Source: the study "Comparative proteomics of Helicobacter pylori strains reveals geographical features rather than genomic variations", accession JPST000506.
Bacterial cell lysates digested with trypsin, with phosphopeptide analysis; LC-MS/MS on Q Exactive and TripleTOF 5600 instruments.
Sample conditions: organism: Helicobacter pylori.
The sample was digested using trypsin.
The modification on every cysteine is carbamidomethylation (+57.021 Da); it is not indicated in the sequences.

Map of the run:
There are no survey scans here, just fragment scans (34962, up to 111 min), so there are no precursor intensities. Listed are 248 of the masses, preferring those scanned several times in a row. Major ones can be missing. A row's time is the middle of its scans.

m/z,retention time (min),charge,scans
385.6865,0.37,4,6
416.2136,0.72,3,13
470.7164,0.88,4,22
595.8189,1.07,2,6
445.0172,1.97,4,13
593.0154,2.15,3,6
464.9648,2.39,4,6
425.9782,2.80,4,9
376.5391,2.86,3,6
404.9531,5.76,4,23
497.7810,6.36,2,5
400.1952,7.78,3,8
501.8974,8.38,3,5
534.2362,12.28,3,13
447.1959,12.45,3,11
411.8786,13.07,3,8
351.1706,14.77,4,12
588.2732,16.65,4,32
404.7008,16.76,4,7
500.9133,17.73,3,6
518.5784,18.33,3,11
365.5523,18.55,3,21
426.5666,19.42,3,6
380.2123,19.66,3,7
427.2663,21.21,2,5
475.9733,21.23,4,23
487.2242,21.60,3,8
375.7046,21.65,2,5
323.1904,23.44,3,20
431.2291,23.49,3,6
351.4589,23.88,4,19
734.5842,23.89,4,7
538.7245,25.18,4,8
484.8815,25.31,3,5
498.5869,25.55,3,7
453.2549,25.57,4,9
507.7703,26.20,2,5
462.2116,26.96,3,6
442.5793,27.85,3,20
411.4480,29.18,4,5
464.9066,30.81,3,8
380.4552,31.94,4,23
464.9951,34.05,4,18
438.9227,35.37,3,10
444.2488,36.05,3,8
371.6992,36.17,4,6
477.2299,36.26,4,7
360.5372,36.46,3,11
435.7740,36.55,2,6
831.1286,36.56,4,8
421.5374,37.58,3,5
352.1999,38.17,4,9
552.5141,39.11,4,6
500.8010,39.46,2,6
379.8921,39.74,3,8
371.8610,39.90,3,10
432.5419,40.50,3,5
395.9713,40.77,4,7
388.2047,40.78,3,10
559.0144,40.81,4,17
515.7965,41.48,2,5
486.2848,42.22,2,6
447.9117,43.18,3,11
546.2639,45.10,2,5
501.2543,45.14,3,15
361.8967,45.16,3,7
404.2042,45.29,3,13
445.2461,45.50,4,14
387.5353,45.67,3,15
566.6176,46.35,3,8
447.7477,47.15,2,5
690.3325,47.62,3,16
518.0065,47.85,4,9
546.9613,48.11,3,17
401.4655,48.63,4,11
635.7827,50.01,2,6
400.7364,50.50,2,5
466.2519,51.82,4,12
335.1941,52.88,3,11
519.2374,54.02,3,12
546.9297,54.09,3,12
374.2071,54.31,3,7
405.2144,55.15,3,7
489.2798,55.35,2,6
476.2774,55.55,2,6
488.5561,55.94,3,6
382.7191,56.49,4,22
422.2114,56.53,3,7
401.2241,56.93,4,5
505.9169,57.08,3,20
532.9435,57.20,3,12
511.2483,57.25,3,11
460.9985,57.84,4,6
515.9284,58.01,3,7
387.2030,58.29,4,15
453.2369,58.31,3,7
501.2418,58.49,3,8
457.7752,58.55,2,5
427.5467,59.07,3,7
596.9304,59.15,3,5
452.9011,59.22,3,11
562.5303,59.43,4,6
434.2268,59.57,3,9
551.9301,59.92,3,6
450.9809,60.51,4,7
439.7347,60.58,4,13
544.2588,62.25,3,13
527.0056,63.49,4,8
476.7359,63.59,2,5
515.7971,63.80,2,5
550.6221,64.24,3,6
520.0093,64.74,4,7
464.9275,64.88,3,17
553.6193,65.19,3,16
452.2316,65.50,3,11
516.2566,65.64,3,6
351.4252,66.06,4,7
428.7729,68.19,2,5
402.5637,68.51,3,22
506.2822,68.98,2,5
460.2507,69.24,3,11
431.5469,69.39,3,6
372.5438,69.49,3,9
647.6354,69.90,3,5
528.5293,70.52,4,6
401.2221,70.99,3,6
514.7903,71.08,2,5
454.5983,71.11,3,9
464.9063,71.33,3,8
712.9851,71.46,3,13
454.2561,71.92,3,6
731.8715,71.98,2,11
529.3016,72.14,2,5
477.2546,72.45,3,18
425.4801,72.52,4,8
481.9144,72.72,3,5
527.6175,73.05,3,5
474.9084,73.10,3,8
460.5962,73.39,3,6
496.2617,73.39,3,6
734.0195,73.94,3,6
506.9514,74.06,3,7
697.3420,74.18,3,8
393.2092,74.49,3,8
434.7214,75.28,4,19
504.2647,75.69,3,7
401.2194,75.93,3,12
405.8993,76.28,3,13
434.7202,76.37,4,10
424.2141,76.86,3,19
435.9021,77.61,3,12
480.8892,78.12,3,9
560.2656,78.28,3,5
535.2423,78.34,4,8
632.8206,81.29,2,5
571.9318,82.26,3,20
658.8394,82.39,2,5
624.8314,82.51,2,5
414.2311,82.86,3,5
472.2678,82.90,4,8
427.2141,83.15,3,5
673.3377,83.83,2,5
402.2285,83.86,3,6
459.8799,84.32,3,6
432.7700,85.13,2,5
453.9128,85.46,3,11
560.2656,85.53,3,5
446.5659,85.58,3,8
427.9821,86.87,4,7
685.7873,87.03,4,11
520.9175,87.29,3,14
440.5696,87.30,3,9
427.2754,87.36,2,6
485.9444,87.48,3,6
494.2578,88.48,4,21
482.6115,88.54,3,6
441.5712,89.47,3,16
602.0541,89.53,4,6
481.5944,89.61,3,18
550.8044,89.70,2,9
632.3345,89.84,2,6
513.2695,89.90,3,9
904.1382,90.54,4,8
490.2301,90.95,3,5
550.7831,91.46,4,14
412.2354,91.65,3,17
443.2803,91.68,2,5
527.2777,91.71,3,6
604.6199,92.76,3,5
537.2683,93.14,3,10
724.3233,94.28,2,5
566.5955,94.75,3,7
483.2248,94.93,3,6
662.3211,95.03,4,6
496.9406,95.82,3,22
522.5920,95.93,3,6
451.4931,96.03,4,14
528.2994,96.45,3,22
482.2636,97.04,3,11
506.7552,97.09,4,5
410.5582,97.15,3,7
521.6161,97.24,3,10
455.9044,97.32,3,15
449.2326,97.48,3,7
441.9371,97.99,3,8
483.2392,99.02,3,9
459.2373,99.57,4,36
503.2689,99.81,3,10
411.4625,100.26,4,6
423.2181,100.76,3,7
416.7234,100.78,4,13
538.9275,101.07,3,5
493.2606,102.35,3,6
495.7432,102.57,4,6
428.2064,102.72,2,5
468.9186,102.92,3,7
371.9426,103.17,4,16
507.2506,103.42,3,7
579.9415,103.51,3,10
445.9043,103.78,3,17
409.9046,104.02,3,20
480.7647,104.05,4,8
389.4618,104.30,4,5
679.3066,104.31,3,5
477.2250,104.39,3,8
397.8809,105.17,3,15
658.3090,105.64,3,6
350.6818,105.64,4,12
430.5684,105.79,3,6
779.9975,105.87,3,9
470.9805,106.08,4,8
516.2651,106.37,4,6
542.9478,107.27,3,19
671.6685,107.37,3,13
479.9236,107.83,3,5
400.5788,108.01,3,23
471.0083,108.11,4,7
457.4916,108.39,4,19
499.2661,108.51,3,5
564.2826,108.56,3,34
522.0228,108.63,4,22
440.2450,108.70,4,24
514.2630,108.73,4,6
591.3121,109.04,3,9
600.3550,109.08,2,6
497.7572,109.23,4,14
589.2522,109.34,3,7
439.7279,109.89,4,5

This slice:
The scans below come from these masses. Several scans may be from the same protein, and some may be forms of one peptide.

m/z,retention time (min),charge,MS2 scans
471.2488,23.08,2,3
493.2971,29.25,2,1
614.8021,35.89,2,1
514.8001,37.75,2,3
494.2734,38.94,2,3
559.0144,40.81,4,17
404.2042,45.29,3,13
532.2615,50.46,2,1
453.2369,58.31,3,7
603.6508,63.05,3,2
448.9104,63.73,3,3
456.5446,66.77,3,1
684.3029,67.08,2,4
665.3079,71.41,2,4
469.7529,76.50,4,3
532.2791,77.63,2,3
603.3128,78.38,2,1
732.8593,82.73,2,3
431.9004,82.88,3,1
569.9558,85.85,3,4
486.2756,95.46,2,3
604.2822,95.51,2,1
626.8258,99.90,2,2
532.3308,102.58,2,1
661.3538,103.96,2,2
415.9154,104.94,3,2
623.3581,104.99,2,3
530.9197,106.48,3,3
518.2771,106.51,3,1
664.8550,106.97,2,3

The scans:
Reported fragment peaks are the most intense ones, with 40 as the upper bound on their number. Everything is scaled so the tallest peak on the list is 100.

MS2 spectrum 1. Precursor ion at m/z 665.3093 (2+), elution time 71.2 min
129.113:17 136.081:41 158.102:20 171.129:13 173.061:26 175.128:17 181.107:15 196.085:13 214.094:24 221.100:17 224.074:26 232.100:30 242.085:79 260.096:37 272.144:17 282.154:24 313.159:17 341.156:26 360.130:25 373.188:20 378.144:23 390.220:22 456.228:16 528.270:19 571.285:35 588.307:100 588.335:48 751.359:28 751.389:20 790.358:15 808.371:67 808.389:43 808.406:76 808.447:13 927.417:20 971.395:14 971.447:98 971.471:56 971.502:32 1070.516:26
ID: DGSVYGYPTTGGR (prob. 90%)
Source protein: a variant or close relative of Formamidase (amiF, O25836)
Identified fragments: R immonium = 129.113, y6-NH3 = 571.285, y6 = 588.307, y7 = 751.359, y8 = 808.389, y9 = 971.447, y10 = 1070.516

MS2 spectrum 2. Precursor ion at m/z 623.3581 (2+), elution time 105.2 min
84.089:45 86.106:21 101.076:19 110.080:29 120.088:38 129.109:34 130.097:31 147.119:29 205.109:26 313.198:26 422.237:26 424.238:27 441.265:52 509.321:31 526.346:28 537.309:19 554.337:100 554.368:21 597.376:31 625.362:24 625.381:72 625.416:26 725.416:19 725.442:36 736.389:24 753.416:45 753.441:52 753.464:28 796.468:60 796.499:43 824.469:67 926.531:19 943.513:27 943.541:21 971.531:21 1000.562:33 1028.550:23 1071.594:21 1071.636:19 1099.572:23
ID: RVANLAQAFGAK (prob. 99%)
Source protein: a variant or close relative of D-2-hydroxyacid dehydrogenase (HGK51_00455, A0ABD7CAA1)
Identified fragments: b6++ = 313.198, y4 = 422.237, b4-NH3 = 424.238, b4 = 441.265, a5 = 526.346, b5-NH3 = 537.309, b5 = 554.337, a6 = 597.376, b6 = 625.381, a7 = 725.442, b7 = 753.441, b8 = 824.469, a9 = 943.541, b9 = 971.531, a10 = 1000.562, b10 = 1028.550

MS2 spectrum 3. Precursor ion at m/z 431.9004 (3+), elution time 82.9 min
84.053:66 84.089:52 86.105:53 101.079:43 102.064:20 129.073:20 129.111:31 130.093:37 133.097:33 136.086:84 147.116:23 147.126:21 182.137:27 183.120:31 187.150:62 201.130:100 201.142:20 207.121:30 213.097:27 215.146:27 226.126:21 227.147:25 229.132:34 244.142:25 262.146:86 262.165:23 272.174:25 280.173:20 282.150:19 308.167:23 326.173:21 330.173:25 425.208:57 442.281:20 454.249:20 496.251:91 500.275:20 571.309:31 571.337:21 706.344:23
ID: VETLGAQVAYDK (prob. 90%)
Source protein: Lipase (B0X69_02455, A0A4Y4X1Q0)
Identified fragments: y3 = 425.208, b5 = 500.275, b6 = 571.309, y6-NH3 = 706.344

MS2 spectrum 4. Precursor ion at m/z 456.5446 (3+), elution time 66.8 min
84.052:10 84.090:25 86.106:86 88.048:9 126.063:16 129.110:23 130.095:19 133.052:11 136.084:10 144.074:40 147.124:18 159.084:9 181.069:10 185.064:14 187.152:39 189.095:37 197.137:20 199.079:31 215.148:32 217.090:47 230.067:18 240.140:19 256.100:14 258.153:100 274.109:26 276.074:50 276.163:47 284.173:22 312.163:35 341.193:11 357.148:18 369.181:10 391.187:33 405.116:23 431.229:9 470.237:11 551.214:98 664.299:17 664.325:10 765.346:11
ID: DTLTGDTLCDEK (prob. 90%)
Source protein: Elongation factor G (fusA, P56002)
Identified fragments: y3 = 391.187, y4 = 551.214, y5 = 664.299, y6 = 765.346

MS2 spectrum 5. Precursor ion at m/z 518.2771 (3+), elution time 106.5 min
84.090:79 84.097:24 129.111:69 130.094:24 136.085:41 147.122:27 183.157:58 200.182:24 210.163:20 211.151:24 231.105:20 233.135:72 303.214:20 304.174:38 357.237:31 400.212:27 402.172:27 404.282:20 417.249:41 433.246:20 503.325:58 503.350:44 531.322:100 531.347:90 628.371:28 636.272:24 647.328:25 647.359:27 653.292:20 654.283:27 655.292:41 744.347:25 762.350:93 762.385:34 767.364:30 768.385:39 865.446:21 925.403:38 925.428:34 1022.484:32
ID: KVFGVPYDTENGVK (prob. 90%)
Source protein: Cytochrome c oxidase, monoheme subunit, membrane-bound (FixO) (HP_0145, O24956)
Identified fragments: b2-H2O = 210.163, y4-NH3 = 400.212, y4 = 417.249, a5 = 503.325, b5 = 531.322, b6 = 628.371, y6 = 647.328, y7-H2O = 744.347, y7 = 762.350, y8 = 925.428, y9 = 1022.484

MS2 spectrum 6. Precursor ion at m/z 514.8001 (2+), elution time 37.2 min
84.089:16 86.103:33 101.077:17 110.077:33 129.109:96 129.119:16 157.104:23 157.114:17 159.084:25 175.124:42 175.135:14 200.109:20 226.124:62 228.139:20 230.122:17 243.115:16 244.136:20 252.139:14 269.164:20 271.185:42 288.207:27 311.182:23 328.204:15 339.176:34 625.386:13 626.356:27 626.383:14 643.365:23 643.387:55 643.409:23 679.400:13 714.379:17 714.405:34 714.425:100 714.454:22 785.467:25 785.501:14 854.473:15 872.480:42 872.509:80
ID: GVSAAQGGIIR (prob. 99%)
Source protein: Uridylate kinase (pyrH, P56106)
Identified fragments: y2 = 288.207, y6-NH3 = 626.356, y6 = 643.387, y7 = 714.425, y8 = 785.467, b10 = 854.473, y9 = 872.509

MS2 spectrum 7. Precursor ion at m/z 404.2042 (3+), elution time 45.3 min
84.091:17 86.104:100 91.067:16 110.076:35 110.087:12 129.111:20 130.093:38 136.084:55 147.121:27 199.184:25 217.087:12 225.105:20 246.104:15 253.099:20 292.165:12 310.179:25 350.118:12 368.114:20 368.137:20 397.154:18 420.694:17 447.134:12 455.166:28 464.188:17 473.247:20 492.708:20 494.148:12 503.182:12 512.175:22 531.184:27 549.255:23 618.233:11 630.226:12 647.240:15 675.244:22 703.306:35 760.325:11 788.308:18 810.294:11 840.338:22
ID: ILGSHDDYYK (prob. 99%)
Source protein: SH3 domain-containing protein (F7218_02150, A0A7K1NZ34)
Identified fragments: a2 = 199.184, y2 = 310.179, y7++ = 464.188, y3 = 473.247, y8++ = 492.708, y9++ = 549.255, y5 = 703.306, y6 = 840.338

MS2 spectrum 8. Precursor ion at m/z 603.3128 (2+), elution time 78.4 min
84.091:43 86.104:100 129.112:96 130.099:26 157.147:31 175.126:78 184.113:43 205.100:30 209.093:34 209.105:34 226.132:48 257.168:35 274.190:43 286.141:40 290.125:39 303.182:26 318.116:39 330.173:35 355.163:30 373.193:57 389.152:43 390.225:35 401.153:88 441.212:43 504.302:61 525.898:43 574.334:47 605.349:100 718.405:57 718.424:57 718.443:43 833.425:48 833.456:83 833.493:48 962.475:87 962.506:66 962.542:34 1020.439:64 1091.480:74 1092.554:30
ID: DKEDITMVVR (prob. 98%)
Source protein: HAAAP family serine/threonine permease (C2842_00715, A0AAC8SAV1)
Identified fragments: y2-NH3 = 257.168, y2 = 274.190, y5++ = 303.182, b3-H2O = 355.163, y4 = 504.302, y5 = 605.349, y6 = 718.424, y7 = 833.456, y8 = 962.506

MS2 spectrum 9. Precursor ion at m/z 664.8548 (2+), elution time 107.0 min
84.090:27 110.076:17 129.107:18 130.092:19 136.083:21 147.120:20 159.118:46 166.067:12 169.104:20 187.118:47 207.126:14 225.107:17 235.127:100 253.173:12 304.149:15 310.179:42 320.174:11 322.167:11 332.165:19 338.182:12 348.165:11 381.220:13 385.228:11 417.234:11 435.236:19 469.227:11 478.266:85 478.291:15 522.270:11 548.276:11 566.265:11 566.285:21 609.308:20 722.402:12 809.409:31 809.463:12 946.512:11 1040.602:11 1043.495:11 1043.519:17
ID: SVVPHSIMPAYK (prob. 99%)
Source protein: Cytochrome c oxidase, monoheme subunit, membrane-bound (FixO) (HP_0145, O24956)
Identified fragments: y2 = 310.179, internal-HSI-H2O = 320.174, internal-SIM = 332.165, internal-HSI = 338.182, y3 = 381.220, internal-PHSI = 435.236, y4 = 478.266, y9++ = 522.270, y5 = 609.308, y6 = 722.402, y7 = 809.409, y9 = 1043.519

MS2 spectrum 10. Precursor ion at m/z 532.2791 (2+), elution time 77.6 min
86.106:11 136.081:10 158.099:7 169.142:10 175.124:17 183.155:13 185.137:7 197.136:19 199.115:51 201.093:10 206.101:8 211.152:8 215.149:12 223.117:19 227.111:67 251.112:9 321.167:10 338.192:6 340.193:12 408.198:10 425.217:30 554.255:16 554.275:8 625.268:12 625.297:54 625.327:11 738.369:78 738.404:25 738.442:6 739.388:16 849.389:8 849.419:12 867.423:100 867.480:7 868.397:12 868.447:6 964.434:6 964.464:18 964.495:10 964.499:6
ID: VPELAESYR (prob. 99%)
Source protein: a variant or close relative of Uncharacterized protein (F7218_05970, A0A7K1P129)
Identified fragments: y3 = 425.217, y4 = 554.255, y5 = 625.297, y6 = 738.369, y7-H2O = 849.419, y7 = 867.423, y8 = 964.464

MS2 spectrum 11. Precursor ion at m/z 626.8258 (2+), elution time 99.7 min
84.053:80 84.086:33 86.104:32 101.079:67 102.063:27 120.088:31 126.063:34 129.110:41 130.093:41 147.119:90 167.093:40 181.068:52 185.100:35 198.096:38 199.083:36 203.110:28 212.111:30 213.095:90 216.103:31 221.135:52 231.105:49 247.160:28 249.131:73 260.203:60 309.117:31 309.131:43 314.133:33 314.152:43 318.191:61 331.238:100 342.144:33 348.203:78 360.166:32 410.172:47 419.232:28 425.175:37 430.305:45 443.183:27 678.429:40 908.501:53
ID: ESQTETFVAIK (prob. 90%)
Source protein: Glucose-6-phosphate 1-dehydrogenase (zwf, Q9ZKB2)
Identified fragments: y3 = 331.238, y4 = 430.305, y6 = 678.429, y8 = 908.501

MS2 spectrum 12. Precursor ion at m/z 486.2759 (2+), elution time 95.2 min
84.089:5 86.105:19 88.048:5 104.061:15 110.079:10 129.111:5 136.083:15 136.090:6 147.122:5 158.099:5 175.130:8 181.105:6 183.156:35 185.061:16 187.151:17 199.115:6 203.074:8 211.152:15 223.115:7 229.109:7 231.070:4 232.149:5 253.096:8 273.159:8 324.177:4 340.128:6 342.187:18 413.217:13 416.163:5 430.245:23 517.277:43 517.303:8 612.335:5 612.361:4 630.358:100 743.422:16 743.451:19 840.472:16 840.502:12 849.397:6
ID: MPILSPTGR (prob. 99%)
Source protein: Lipase (B0X69_02455, A0A4Y4X1Q0)
Identified fragments: b3-H2O = 324.177, b3 = 342.187, y4-NH3 = 413.217, y4 = 430.245, y5 = 517.277, y6 = 630.358, y7 = 743.451, y8 = 840.502

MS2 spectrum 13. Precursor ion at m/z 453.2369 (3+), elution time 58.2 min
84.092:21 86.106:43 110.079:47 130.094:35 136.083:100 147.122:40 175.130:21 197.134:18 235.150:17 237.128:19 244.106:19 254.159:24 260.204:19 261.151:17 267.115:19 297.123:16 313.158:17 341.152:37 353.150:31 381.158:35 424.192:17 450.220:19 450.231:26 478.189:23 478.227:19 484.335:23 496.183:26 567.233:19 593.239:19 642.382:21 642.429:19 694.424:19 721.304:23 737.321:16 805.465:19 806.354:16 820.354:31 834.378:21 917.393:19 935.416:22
ID: PGGEHDAGLTYIK (prob. 95%)
Source protein: Formamidase (amiF, O25836)
Identified fragments: y2 = 260.204, b6++ = 297.123, b4 = 341.152, b6 = 593.239, y6 = 694.424, b8 = 721.304, b9 = 834.378, b10-H2O = 917.393, b10 = 935.416

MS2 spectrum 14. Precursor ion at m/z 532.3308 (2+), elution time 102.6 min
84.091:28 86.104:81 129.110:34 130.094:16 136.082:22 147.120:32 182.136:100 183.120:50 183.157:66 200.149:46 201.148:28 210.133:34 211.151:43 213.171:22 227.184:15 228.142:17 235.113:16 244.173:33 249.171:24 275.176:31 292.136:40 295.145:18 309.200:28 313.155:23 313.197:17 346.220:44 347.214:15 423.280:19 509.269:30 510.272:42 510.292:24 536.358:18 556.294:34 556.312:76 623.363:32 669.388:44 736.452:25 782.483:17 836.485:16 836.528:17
ID: IAPLLPTNPK (prob. 90%)
Source protein: Uncharacterized protein (C2842_00795, A0AAC8SAH8)
Identified fragments: y5 = 556.312, y6 = 669.388, y7 = 782.483

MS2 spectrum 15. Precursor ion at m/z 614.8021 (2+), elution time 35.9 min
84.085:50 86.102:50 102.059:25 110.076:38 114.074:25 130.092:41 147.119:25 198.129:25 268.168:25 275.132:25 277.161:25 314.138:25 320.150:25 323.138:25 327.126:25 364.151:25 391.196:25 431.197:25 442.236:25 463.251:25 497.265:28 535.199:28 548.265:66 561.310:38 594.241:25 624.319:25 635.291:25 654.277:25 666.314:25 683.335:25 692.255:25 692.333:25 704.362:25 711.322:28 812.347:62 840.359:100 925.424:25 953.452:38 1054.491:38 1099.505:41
ID: GGNYRYELEK (prob. 85%)
Source protein: Uncharacterized protein (F7218_05970, A0A7K1P129)
Identified fragments: b5 = 548.265, b6 = 711.322, b7 = 840.359, b8 = 953.452

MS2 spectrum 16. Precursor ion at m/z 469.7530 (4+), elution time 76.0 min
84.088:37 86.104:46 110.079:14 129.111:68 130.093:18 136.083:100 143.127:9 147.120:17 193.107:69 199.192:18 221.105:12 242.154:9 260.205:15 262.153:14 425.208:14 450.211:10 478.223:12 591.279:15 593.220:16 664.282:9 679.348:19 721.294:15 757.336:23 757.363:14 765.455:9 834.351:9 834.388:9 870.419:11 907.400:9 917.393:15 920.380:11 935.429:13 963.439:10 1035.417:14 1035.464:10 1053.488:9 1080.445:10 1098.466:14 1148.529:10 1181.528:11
ID: GYVAKPGGEHDAGLTYIK (prob. 60%)
Source protein: Formamidase (amiF, O25836), if the peptide is right
Identified fragments: y13++ = 679.348, y7 = 765.455

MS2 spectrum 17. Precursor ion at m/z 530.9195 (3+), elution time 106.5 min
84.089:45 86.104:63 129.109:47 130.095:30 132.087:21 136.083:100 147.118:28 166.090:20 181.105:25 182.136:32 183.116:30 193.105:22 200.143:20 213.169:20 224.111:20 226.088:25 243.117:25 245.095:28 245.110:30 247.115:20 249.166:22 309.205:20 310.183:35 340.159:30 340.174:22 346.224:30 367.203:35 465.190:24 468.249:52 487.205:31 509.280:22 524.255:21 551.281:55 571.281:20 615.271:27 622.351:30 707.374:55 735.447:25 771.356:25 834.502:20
ID: NQPM(+15.99)YGLGVM(+15.99)TGYK (prob. 90%)
Source protein: Outer membrane protein (B0X41_01985, A0AB36KDL6)
Identified fragments: b3 = 340.159, y3 = 367.203, y4 = 468.249, b4 = 487.205, y5-CH4SO = 551.281, y5 = 615.271, y7-CH4SO = 707.374, y7 = 771.356

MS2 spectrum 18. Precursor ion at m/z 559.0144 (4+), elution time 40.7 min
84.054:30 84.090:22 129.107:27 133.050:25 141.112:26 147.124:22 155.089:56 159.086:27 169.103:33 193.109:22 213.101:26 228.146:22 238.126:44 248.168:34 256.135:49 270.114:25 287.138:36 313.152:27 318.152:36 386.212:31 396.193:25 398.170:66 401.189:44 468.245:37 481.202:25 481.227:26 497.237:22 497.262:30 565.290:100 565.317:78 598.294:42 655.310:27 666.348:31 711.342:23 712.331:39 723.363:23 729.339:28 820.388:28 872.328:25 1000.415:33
ID: VPDGQTGGCQPASGTPGTPGYTK (prob. 90%)
Source protein: Outer membrane protein (B0X41_01985, A0AB36KDL6)
Identified fragments: internal-GQT = 287.138, internal-PASG = 313.152, internal-PDGQ = 398.170, y4 = 468.245, y10-NH3++ = 481.227, b5 = 497.237, y5 = 565.290, b6 = 598.294, b7 = 655.310, y6 = 666.348, b8 = 712.331, y7 = 723.363, b10 = 1000.415

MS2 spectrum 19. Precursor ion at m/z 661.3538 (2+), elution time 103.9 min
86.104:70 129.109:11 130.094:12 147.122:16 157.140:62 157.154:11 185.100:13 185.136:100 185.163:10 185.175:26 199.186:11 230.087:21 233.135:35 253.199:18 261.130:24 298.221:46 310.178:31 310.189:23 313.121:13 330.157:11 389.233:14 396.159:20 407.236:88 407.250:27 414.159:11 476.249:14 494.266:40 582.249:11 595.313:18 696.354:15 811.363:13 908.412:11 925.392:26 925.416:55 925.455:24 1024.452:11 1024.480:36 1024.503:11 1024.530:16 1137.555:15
ID: ALLVNDTTSPYK (prob. 99%)
Source protein: Fucosyltransferase (RGC53_05405, A0AAW8XIP6)
Identified fragments: y2 = 310.178, y3 = 407.236, y4-H2O = 476.249, y4 = 494.266, y5 = 595.313, y6 = 696.354, y8-NH3 = 908.412, y9 = 1024.503

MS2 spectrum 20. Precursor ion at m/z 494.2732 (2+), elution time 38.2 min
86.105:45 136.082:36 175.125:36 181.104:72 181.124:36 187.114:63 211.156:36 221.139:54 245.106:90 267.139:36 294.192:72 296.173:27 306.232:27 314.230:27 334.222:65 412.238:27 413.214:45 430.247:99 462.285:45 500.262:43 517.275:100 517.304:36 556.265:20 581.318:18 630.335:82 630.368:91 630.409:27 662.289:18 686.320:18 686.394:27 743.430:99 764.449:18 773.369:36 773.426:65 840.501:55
Relative to scan 12, this peptide measures about 15.99 Da heavier. Shared peaks include that scan's y4, y5, y6 and y8.
ID: M(+15.99)PILSPTGR (prob. 99%)
Source protein: Lipase (B0X69_02455, A0A4Y4X1Q0)
Identified fragments: y4-H2O = 412.238, y4-NH3 = 413.214, y4 = 430.247, y5 = 517.275, y6 = 630.368, y7 = 743.430, y8 = 840.501

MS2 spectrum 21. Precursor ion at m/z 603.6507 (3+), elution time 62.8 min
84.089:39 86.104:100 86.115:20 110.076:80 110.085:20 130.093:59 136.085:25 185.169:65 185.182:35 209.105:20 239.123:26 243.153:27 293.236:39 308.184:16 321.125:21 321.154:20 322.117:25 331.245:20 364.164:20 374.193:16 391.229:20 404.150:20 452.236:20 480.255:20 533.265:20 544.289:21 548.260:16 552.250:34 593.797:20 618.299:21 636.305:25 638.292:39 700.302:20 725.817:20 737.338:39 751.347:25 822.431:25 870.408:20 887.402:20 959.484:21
ID: VLSNHEGLHAQEYAIK (prob. 60%)
Source protein: Lipase (B0X69_02455, A0A4Y4X1Q0), if the peptide is right
Identified fragments: y8++ = 480.255, b11++ = 593.797, y7 = 822.431, y8 = 959.484

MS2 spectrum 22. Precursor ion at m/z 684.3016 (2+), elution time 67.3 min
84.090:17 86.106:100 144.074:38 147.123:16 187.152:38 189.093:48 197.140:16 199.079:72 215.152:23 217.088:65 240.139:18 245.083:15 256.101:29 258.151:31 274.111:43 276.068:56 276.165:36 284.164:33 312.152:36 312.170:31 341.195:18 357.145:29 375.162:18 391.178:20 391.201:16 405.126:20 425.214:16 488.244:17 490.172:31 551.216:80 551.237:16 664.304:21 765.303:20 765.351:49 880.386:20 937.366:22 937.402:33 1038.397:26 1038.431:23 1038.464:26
The same neutral mass as scan 4, in a different charge state. Shared peaks include that scan's y3, y4, y5 and y6.
ID: DTLTGDTLCDEK (prob. 99%)
Source protein: Elongation factor G (fusA, P56002)
Identified fragments: b2 = 217.088, y2-H2O = 258.151, b3-H2O = 312.152, y3 = 391.178, b5 = 488.244, y4 = 551.216, y5 = 664.304, y6 = 765.351, y7 = 880.386, y8 = 937.402, y9 = 1038.431

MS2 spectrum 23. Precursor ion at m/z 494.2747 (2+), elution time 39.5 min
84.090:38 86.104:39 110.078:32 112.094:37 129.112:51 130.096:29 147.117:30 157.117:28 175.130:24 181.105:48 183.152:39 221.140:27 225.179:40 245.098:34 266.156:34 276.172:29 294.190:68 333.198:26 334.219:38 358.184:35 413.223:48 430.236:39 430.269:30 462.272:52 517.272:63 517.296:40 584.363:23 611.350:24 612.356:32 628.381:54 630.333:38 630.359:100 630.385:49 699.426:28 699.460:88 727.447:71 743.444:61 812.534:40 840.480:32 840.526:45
Same precursor as scan 20. The peaks in common include that scan's y4, y5, y6 and y7.
ID: M(+15.99)PILSPTGR (prob. 99%)
Source protein: Lipase (B0X69_02455, A0A4Y4X1Q0)
Identified fragments: b2 = 245.098, b3 = 358.184, y4 = 430.236, parent-CH4SO++ = 462.272, y5 = 517.272, y6-H2O = 612.356, y6 = 630.359, y7 = 743.444, y8 = 840.480

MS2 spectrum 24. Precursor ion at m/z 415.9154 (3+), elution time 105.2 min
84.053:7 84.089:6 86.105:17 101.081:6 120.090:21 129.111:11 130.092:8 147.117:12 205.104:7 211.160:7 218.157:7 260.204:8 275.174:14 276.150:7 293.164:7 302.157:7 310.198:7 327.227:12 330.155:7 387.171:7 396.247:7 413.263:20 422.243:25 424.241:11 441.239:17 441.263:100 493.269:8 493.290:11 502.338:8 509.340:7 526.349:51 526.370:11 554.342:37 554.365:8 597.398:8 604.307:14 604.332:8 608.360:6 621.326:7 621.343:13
Same neutral mass as scan 2, in a different charge state and at about the same time. The peaks in common include scan 2's b4, b5 and y4.
ID: RVANLAQAFGAK (prob. 99%)
Source protein: a variant or close relative of D-2-hydroxyacid dehydrogenase (HGK51_00455, A0ABD7CAA1)
Identified fragments: y1 = 147.117, y3 = 275.174, a4 = 413.263, y4 = 422.243, b4-NH3 = 424.241, b4 = 441.263, y5 = 493.290, a5 = 526.349, b5 = 554.342, y6-NH3 = 604.307, b6-NH3 = 608.360, y6 = 621.343

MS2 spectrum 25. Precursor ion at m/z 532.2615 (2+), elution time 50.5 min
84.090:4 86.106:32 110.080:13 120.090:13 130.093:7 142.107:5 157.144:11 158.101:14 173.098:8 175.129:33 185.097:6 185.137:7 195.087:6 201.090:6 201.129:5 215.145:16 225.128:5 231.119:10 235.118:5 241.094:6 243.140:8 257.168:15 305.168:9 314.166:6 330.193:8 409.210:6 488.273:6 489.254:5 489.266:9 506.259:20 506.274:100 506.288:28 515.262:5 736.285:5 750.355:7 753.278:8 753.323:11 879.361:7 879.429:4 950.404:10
ID: LAEEDPSFR (prob. 90%)
Source protein: Elongation factor G (fusA, P56002)
Identified fragments: b3 = 314.166, y4-NH3 = 489.254, y4 = 506.274, y6 = 750.355, y8 = 950.404

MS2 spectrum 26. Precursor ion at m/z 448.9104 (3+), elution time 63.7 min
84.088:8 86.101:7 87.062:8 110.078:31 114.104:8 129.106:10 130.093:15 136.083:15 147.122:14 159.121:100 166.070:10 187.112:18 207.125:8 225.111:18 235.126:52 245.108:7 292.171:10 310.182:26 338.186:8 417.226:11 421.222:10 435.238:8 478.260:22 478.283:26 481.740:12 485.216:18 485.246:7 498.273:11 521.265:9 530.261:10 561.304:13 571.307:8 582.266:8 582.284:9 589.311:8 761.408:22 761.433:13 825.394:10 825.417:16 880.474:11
Against scan 9, the neutral mass is about 16.01 Da heavier. The peaks in common include that scan's y2 and y4. Shifted by that mass: scan 9's y7 to 825.417.
ID: SVVPHSIM(+15.99)PAYK (prob. 85%)
Source protein: Cytochrome c oxidase, monoheme subunit, membrane-bound (FixO) (HP_0145, O24956)
Identified fragments: y2 = 310.182, y4 = 478.260, y8++ = 481.740, y9-H2O++ = 521.265, y9++ = 530.261, y5-CH4SO = 561.304, b6-H2O = 589.311, y7 = 825.417

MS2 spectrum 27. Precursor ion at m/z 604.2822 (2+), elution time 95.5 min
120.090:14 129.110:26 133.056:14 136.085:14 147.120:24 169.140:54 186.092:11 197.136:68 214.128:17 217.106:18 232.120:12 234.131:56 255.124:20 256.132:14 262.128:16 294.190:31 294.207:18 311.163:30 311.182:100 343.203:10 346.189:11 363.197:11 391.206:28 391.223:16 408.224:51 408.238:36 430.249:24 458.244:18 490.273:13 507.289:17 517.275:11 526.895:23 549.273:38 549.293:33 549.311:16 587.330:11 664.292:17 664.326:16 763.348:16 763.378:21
ID: ANCVVDWTSR (prob. 90%)
Source protein: Outer membrane protein (B0X41_01985, A0AB36KDL6) (or a close relative)
Identified fragments: y3 = 363.197, y4 = 549.273, y5 = 664.292, y6 = 763.378

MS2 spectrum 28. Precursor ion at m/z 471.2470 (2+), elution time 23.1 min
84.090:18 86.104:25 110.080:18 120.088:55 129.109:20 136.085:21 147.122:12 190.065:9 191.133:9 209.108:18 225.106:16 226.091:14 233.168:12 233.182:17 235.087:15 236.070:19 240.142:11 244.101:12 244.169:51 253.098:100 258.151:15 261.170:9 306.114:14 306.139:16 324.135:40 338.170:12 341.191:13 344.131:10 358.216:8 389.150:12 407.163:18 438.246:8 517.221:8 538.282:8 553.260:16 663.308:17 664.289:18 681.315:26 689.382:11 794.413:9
ID: DHAFLNPK (prob. 85%)
Source protein: D-2-hydroxyacid dehydrogenase (HGK51_00455, A0ABD7CAA1)
Identified fragments: b2-H2O = 235.087, y2 = 244.169, b2 = 253.098, b3-H2O = 306.114, b3 = 324.135

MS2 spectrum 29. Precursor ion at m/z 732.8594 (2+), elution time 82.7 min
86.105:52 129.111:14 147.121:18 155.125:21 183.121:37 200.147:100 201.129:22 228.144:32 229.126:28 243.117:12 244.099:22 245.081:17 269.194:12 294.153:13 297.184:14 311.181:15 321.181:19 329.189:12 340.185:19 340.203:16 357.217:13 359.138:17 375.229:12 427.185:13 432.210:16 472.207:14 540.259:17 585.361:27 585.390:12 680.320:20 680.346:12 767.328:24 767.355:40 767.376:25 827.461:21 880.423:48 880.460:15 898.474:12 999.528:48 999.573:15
ID: LDENLLSSGSQSSK (prob. 90%)
Source protein: Thiol:disulfide interchange protein (DD776_02215, A0A083YFU3)
Identified fragments: y3 = 321.181, y4-NH3 = 432.210, b4 = 472.207, y7 = 680.320, y8 = 767.355, y9 = 880.423

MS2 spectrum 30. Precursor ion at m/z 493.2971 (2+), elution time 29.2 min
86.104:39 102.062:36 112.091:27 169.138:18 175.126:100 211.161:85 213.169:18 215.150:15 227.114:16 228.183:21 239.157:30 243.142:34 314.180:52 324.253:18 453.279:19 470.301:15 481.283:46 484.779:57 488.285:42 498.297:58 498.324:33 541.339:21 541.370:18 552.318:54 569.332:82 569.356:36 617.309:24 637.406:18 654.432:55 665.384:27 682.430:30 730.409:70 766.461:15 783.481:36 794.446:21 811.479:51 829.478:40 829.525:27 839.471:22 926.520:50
ID: RVLEAIER (prob. 99%)
Source protein: Cytochrome c oxidase, monoheme subunit, membrane-bound (FixO) (HP_0145, O24956)
Identified fragments: a2 = 228.183, b4-NH3 = 481.283, parent-NH3++ = 484.779, y4 = 488.285, b4 = 498.297, b5-NH3 = 552.318, b5 = 569.332, a6 = 654.432, b6 = 682.430, y6 = 730.409, b7-NH3 = 794.446, b7 = 811.479, y7 = 829.478

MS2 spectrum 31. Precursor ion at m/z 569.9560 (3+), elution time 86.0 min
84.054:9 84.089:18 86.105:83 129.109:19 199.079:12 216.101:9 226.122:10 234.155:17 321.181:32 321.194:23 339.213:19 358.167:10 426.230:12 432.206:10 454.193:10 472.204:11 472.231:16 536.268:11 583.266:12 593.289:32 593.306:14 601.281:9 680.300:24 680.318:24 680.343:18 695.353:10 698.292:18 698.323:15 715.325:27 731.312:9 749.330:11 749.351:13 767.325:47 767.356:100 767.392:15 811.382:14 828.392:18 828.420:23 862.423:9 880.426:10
Against scan 29, the neutral mass is about 243.14 Da heavier. Recurring here: that scan's y3, y7, y8 and y9.
ID: DKLDENLLSSGSQSSK (prob. 99%)
Source protein: Thiol:disulfide interchange protein (DD776_02215, A0A083YFU3)
Identified fragments: b2-H2O = 226.122, y3 = 321.181, b6++ = 358.167, y4-NH3 = 432.206, internal-LDEN = 472.204, b4 = 472.231, y5 = 536.268, b5-H2O = 583.266, y6 = 593.289, b5 = 601.281, y7 = 680.318, b6-NH3 = 698.292, b6 = 715.325, y8-H2O = 749.351, y8 = 767.356, b7-NH3 = 811.382, b7 = 828.420, y9-H2O = 862.423, y9 = 880.426

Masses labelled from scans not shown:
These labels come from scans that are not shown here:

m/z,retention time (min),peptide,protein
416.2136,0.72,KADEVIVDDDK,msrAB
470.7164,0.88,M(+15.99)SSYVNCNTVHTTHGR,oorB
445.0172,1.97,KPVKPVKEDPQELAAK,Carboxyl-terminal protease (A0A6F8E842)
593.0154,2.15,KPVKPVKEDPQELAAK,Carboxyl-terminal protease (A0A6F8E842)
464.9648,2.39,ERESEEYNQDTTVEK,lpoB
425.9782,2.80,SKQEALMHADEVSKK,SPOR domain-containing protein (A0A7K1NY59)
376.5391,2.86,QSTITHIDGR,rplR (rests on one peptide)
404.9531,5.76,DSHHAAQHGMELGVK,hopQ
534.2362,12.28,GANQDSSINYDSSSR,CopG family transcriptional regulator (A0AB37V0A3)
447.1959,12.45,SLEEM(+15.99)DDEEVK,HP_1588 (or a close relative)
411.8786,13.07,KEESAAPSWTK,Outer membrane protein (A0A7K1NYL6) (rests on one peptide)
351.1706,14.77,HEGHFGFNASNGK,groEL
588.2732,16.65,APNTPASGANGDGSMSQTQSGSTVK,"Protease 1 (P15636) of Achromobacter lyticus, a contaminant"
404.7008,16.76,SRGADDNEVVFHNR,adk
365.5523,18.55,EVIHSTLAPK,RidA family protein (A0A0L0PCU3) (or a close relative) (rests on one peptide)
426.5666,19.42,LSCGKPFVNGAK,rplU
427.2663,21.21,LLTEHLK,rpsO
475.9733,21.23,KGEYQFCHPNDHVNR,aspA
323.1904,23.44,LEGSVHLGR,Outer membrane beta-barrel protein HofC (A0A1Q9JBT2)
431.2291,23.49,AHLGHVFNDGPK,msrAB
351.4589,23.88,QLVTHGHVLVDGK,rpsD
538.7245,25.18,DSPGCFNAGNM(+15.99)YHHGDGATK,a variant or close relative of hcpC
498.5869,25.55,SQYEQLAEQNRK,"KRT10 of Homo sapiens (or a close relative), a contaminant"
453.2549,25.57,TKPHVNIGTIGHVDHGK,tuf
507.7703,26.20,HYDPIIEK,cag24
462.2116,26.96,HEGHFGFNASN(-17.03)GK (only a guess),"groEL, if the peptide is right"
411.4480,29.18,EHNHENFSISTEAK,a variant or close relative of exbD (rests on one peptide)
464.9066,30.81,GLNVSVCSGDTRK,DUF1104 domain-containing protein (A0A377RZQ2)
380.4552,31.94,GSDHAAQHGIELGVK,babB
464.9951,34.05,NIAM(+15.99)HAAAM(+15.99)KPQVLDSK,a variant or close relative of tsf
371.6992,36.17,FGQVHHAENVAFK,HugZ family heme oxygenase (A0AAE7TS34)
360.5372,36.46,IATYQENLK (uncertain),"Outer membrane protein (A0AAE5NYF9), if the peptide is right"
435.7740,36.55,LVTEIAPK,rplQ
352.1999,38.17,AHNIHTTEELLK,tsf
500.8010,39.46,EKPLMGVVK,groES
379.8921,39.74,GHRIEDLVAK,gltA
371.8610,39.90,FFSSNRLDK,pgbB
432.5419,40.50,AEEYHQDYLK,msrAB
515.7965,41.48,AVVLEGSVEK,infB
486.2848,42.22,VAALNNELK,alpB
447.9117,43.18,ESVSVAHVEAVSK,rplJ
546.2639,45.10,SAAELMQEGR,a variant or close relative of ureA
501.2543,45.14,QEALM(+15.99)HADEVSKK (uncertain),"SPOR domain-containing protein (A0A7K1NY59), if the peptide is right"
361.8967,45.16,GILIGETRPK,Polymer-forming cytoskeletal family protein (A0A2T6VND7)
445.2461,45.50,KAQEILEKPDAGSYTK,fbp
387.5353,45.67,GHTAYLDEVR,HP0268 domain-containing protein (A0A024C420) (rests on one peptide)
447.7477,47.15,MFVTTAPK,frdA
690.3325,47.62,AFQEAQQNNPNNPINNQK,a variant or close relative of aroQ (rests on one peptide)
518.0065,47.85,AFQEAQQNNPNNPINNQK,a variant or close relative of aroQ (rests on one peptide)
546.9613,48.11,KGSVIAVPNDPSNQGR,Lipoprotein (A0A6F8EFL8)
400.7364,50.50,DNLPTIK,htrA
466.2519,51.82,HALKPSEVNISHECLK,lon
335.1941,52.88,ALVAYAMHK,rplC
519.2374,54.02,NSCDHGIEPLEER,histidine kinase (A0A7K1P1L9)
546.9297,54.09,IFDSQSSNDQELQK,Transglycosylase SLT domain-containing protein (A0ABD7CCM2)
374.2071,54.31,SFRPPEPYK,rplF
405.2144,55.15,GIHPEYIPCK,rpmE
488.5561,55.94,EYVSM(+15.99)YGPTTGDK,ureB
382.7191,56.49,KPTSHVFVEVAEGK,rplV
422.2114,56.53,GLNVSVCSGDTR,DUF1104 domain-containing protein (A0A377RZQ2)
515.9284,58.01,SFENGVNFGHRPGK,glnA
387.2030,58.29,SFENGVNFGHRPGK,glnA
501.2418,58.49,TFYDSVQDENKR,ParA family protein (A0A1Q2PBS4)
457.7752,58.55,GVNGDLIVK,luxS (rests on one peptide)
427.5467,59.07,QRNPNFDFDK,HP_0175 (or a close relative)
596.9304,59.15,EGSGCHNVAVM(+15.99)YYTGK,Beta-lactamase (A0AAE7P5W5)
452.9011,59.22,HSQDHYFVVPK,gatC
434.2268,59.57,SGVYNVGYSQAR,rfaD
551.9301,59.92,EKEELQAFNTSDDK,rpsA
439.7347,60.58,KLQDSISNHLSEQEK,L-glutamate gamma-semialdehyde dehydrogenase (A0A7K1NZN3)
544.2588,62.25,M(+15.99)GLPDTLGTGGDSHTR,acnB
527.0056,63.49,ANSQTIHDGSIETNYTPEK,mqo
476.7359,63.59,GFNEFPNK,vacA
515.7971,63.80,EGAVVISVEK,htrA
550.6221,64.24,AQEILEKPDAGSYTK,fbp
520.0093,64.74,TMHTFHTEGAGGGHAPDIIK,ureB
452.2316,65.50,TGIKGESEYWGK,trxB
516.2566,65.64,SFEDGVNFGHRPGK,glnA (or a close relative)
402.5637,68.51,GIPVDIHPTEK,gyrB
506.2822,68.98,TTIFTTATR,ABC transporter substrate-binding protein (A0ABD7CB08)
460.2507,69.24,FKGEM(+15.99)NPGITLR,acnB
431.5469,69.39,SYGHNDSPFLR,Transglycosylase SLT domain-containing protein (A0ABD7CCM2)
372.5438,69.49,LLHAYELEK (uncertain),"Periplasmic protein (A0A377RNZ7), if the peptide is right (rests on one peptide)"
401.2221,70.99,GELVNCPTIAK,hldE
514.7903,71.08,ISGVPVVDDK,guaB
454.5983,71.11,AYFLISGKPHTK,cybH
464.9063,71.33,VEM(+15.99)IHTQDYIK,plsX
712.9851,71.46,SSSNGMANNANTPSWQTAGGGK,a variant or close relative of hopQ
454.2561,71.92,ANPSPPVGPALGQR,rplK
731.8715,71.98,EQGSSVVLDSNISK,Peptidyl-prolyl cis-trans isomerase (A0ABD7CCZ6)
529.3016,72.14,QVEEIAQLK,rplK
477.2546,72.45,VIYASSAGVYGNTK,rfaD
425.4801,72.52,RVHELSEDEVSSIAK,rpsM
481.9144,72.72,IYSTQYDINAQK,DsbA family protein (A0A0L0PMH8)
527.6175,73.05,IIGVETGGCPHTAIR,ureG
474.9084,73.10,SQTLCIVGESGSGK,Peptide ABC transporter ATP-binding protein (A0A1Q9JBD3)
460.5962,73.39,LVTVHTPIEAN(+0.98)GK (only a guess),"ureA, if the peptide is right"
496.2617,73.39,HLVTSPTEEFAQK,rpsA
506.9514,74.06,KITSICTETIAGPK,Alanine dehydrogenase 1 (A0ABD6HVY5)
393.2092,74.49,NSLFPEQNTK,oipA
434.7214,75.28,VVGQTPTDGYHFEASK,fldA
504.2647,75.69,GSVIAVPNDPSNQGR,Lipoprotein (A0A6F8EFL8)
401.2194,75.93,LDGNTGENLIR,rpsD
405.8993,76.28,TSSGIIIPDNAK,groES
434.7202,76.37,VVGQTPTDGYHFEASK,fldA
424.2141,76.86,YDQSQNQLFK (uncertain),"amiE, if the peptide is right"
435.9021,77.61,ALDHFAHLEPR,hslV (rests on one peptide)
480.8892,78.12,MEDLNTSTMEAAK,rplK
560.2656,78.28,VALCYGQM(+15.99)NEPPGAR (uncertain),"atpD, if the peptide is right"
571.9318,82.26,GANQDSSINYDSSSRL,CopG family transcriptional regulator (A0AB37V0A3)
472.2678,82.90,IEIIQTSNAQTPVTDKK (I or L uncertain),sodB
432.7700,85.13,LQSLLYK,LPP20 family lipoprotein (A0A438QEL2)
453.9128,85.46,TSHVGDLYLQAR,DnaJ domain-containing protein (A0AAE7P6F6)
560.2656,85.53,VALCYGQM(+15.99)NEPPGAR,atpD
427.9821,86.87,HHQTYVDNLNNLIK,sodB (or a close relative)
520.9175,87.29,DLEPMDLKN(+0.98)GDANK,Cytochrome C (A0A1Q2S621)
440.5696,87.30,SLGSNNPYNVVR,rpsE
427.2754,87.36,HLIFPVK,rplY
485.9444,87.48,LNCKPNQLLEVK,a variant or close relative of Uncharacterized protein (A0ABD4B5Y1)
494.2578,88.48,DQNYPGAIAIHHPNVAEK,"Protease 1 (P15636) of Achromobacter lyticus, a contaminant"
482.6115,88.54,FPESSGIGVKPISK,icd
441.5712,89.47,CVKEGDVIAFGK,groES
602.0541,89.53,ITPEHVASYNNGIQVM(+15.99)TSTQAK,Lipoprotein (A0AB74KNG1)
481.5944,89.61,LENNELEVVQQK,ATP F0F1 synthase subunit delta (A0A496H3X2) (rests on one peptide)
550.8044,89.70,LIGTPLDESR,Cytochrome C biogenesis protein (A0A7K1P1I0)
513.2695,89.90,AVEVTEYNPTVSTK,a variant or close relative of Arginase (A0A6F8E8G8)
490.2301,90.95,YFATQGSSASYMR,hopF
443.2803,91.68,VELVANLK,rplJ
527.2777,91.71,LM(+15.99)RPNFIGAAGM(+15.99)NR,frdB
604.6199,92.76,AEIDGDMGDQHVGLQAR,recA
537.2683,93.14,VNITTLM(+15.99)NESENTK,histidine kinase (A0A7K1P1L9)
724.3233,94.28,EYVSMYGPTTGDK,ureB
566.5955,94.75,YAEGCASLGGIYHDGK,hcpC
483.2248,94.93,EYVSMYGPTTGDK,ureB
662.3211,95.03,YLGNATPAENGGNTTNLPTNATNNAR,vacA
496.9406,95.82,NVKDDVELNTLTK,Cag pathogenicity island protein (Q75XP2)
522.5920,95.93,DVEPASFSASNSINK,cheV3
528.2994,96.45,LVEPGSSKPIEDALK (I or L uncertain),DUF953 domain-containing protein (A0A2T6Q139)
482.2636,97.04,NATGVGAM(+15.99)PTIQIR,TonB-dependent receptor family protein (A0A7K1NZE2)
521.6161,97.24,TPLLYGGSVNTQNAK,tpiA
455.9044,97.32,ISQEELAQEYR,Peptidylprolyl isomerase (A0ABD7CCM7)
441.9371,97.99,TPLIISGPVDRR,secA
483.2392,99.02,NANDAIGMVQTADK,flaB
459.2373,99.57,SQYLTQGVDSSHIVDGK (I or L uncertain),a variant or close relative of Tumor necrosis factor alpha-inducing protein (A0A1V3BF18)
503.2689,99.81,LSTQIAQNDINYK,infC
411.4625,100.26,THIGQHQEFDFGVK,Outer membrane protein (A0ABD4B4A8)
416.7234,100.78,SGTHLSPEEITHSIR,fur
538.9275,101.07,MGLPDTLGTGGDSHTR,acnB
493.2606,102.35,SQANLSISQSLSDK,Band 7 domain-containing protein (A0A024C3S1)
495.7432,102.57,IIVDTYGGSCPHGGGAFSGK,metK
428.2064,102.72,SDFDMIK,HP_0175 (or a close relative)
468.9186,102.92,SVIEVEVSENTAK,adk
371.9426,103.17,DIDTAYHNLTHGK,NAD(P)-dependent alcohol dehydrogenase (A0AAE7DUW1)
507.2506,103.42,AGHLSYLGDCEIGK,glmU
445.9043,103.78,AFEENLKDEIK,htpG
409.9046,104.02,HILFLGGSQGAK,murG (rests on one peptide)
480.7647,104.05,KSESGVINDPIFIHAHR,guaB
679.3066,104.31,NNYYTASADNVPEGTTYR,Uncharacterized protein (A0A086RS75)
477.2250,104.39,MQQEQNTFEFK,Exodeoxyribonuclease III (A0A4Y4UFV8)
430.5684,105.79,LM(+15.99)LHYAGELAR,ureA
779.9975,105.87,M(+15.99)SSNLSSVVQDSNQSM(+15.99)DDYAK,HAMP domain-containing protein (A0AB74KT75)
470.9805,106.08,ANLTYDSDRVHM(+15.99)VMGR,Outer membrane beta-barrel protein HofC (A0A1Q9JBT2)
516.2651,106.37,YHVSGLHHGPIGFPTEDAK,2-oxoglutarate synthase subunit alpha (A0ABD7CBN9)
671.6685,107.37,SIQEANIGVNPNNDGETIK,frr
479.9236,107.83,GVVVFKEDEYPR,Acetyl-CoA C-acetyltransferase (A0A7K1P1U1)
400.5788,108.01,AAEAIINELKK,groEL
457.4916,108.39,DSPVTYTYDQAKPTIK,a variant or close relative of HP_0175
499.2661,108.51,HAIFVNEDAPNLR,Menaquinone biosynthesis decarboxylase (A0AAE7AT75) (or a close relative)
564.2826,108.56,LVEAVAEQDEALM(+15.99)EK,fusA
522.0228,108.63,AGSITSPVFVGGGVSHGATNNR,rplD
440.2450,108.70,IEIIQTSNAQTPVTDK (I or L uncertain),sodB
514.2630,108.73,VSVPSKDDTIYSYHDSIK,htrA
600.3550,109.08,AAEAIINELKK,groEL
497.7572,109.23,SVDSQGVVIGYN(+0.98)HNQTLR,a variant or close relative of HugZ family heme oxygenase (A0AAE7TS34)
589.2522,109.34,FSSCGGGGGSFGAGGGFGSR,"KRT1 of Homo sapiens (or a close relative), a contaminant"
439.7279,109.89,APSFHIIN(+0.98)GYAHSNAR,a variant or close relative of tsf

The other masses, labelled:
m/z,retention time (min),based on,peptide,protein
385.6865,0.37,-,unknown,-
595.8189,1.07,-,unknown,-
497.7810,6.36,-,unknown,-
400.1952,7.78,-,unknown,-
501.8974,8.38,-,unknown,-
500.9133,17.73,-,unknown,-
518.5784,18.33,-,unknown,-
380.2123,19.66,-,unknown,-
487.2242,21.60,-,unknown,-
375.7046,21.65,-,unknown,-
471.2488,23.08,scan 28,DHAFLNPK,D-2-hydroxyacid dehydrogenase (A0ABD7CAA1)
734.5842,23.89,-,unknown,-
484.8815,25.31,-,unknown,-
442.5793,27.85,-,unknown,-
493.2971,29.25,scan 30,RVLEAIER,"Cytochrome c oxidase, monoheme subunit, membrane-bound (FixO) (O24956)"
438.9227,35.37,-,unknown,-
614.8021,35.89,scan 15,GGNYRYELEK,Uncharacterized protein (A0A7K1P129)
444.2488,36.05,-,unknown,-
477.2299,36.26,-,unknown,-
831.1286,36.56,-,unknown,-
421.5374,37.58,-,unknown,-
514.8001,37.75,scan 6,GVSAAQGGIIR,pyrH
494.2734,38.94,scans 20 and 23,M(+15.99)PILSPTGR,Lipase (A0A4Y4X1Q0)
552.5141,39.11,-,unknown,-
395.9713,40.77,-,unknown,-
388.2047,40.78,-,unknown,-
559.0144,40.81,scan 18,VPDGQTGGCQPASGTPGTPGYTK,Outer membrane protein (A0AB36KDL6)
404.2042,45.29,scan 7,ILGSHDDYYK,SH3 domain-containing protein (A0A7K1NZ34)
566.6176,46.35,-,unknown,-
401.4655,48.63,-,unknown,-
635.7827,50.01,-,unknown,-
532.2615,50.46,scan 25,LAEEDPSFR,fusA
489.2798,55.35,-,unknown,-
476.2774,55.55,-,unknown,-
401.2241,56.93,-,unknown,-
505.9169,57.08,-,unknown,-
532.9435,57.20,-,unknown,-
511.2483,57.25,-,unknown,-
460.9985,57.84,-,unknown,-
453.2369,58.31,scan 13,PGGEHDAGLTYIK,amiF
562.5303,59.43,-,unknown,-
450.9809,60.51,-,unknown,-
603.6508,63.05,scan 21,VLSNHEGLHAQEYAIK (uncertain),"Lipase (A0A4Y4X1Q0), if the peptide is right"
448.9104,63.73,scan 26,SVVPHSIM(+15.99)PAYK,"Cytochrome c oxidase, monoheme subunit, membrane-bound (FixO) (O24956)"
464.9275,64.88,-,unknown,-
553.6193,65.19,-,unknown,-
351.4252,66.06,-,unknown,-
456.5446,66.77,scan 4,DTLTGDTLCDEK,fusA
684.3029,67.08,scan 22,DTLTGDTLCDEK,fusA
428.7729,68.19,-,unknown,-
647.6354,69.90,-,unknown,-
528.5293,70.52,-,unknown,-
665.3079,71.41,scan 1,DGSVYGYPTTGGR,a variant or close relative of amiF
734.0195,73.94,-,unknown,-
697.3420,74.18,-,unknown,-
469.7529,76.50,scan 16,GYVAKPGGEHDAGLTYIK (uncertain),"amiF, if the peptide is right"
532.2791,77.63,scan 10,VPELAESYR,a variant or close relative of Uncharacterized protein (A0A7K1P129)
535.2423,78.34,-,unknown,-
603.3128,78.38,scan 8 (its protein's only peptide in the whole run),DKEDITMVVR,HAAAP family serine/threonine permease (A0AAC8SAV1) (rests on one peptide)
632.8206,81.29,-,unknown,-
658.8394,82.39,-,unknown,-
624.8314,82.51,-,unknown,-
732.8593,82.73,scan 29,LDENLLSSGSQSSK,Thiol:disulfide interchange protein (A0A083YFU3)
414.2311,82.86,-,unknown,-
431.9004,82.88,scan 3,VETLGAQVAYDK,Lipase (A0A4Y4X1Q0)
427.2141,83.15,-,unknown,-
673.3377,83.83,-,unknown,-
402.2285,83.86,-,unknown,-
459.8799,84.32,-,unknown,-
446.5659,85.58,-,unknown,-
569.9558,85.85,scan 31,DKLDENLLSSGSQSSK,Thiol:disulfide interchange protein (A0A083YFU3)
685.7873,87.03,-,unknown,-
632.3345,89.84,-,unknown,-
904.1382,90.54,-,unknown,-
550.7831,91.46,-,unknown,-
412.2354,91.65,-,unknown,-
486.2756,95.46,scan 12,MPILSPTGR,Lipase (A0A4Y4X1Q0)
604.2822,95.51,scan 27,ANCVVDWTSR,Outer membrane protein (A0AB36KDL6) (or a close relative)
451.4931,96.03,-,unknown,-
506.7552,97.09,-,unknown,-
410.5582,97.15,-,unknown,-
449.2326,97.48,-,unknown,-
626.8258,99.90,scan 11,ESQTETFVAIK,zwf
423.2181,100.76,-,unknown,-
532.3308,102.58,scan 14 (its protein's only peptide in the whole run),IAPLLPTNPK,Uncharacterized protein (A0AAC8SAH8) (rests on one peptide)
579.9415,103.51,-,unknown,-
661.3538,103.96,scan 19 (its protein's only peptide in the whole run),ALLVNDTTSPYK,Fucosyltransferase (A0AAW8XIP6) (rests on one peptide)
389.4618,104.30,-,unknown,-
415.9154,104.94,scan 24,RVANLAQAFGAK,a variant or close relative of D-2-hydroxyacid dehydrogenase (A0ABD7CAA1)
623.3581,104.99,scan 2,RVANLAQAFGAK,a variant or close relative of D-2-hydroxyacid dehydrogenase (A0ABD7CAA1)
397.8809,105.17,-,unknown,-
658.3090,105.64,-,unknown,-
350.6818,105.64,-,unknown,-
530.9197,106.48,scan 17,NQPM(+15.99)YGLGVM(+15.99)TGYK,Outer membrane protein (A0AB36KDL6)
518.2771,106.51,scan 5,KVFGVPYDTENGVK,"Cytochrome c oxidase, monoheme subunit, membrane-bound (FixO) (O24956)"
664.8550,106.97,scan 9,SVVPHSIMPAYK,"Cytochrome c oxidase, monoheme subunit, membrane-bound (FixO) (O24956)"
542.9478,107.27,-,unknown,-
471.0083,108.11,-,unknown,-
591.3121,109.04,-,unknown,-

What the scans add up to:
- Scans 1 and 13: 2 peptides of Formamidase (amiF, O25836) or of its close relatives. Scan 16 may belong here too.
- Scans 2, 24 and 28: 2 peptides of D-2-hydroxyacid dehydrogenase (HGK51_00455, A0ABD7CAA1) or of its close relatives.
- Scans 3, 12, 20 and 23: 2 peptides of Lipase (B0X69_02455, A0A4Y4X1Q0). These scans cover residues 259-270 and 385-393 of its 510 residues. Scan 21 may belong here too.
- Scans 4, 22 and 25: 2 peptides of Elongation factor G (fusA, P56002). These scans cover residues 382-393 and 430-438 of its 692 residues.
- Scans 5, 9, 26 and 30: 3 peptides of Cytochrome c oxidase, monoheme subunit, membrane-bound (FixO) (HP_0145, O24956). These scans cover residues 126-137, 158-171 and 197-204 of its 232 residues.
- Scans 10 and 15: 2 peptides of Uncharacterized protein (F7218_05970, A0A7K1P129) or of its close relatives.
- Scans 17, 18 and 27: 3 peptides of Outer membrane protein (B0X41_01985, A0AB36KDL6). These scans cover residues 105-137 and 150-163 of its 388 residues. 1 of the peptides could also come from a close relative.
- Scans 29 and 31: 2 peptides of Thiol:disulfide interchange protein (DD776_02215, A0A083YFU3). These scans cover residues 31-46 of its 223 residues.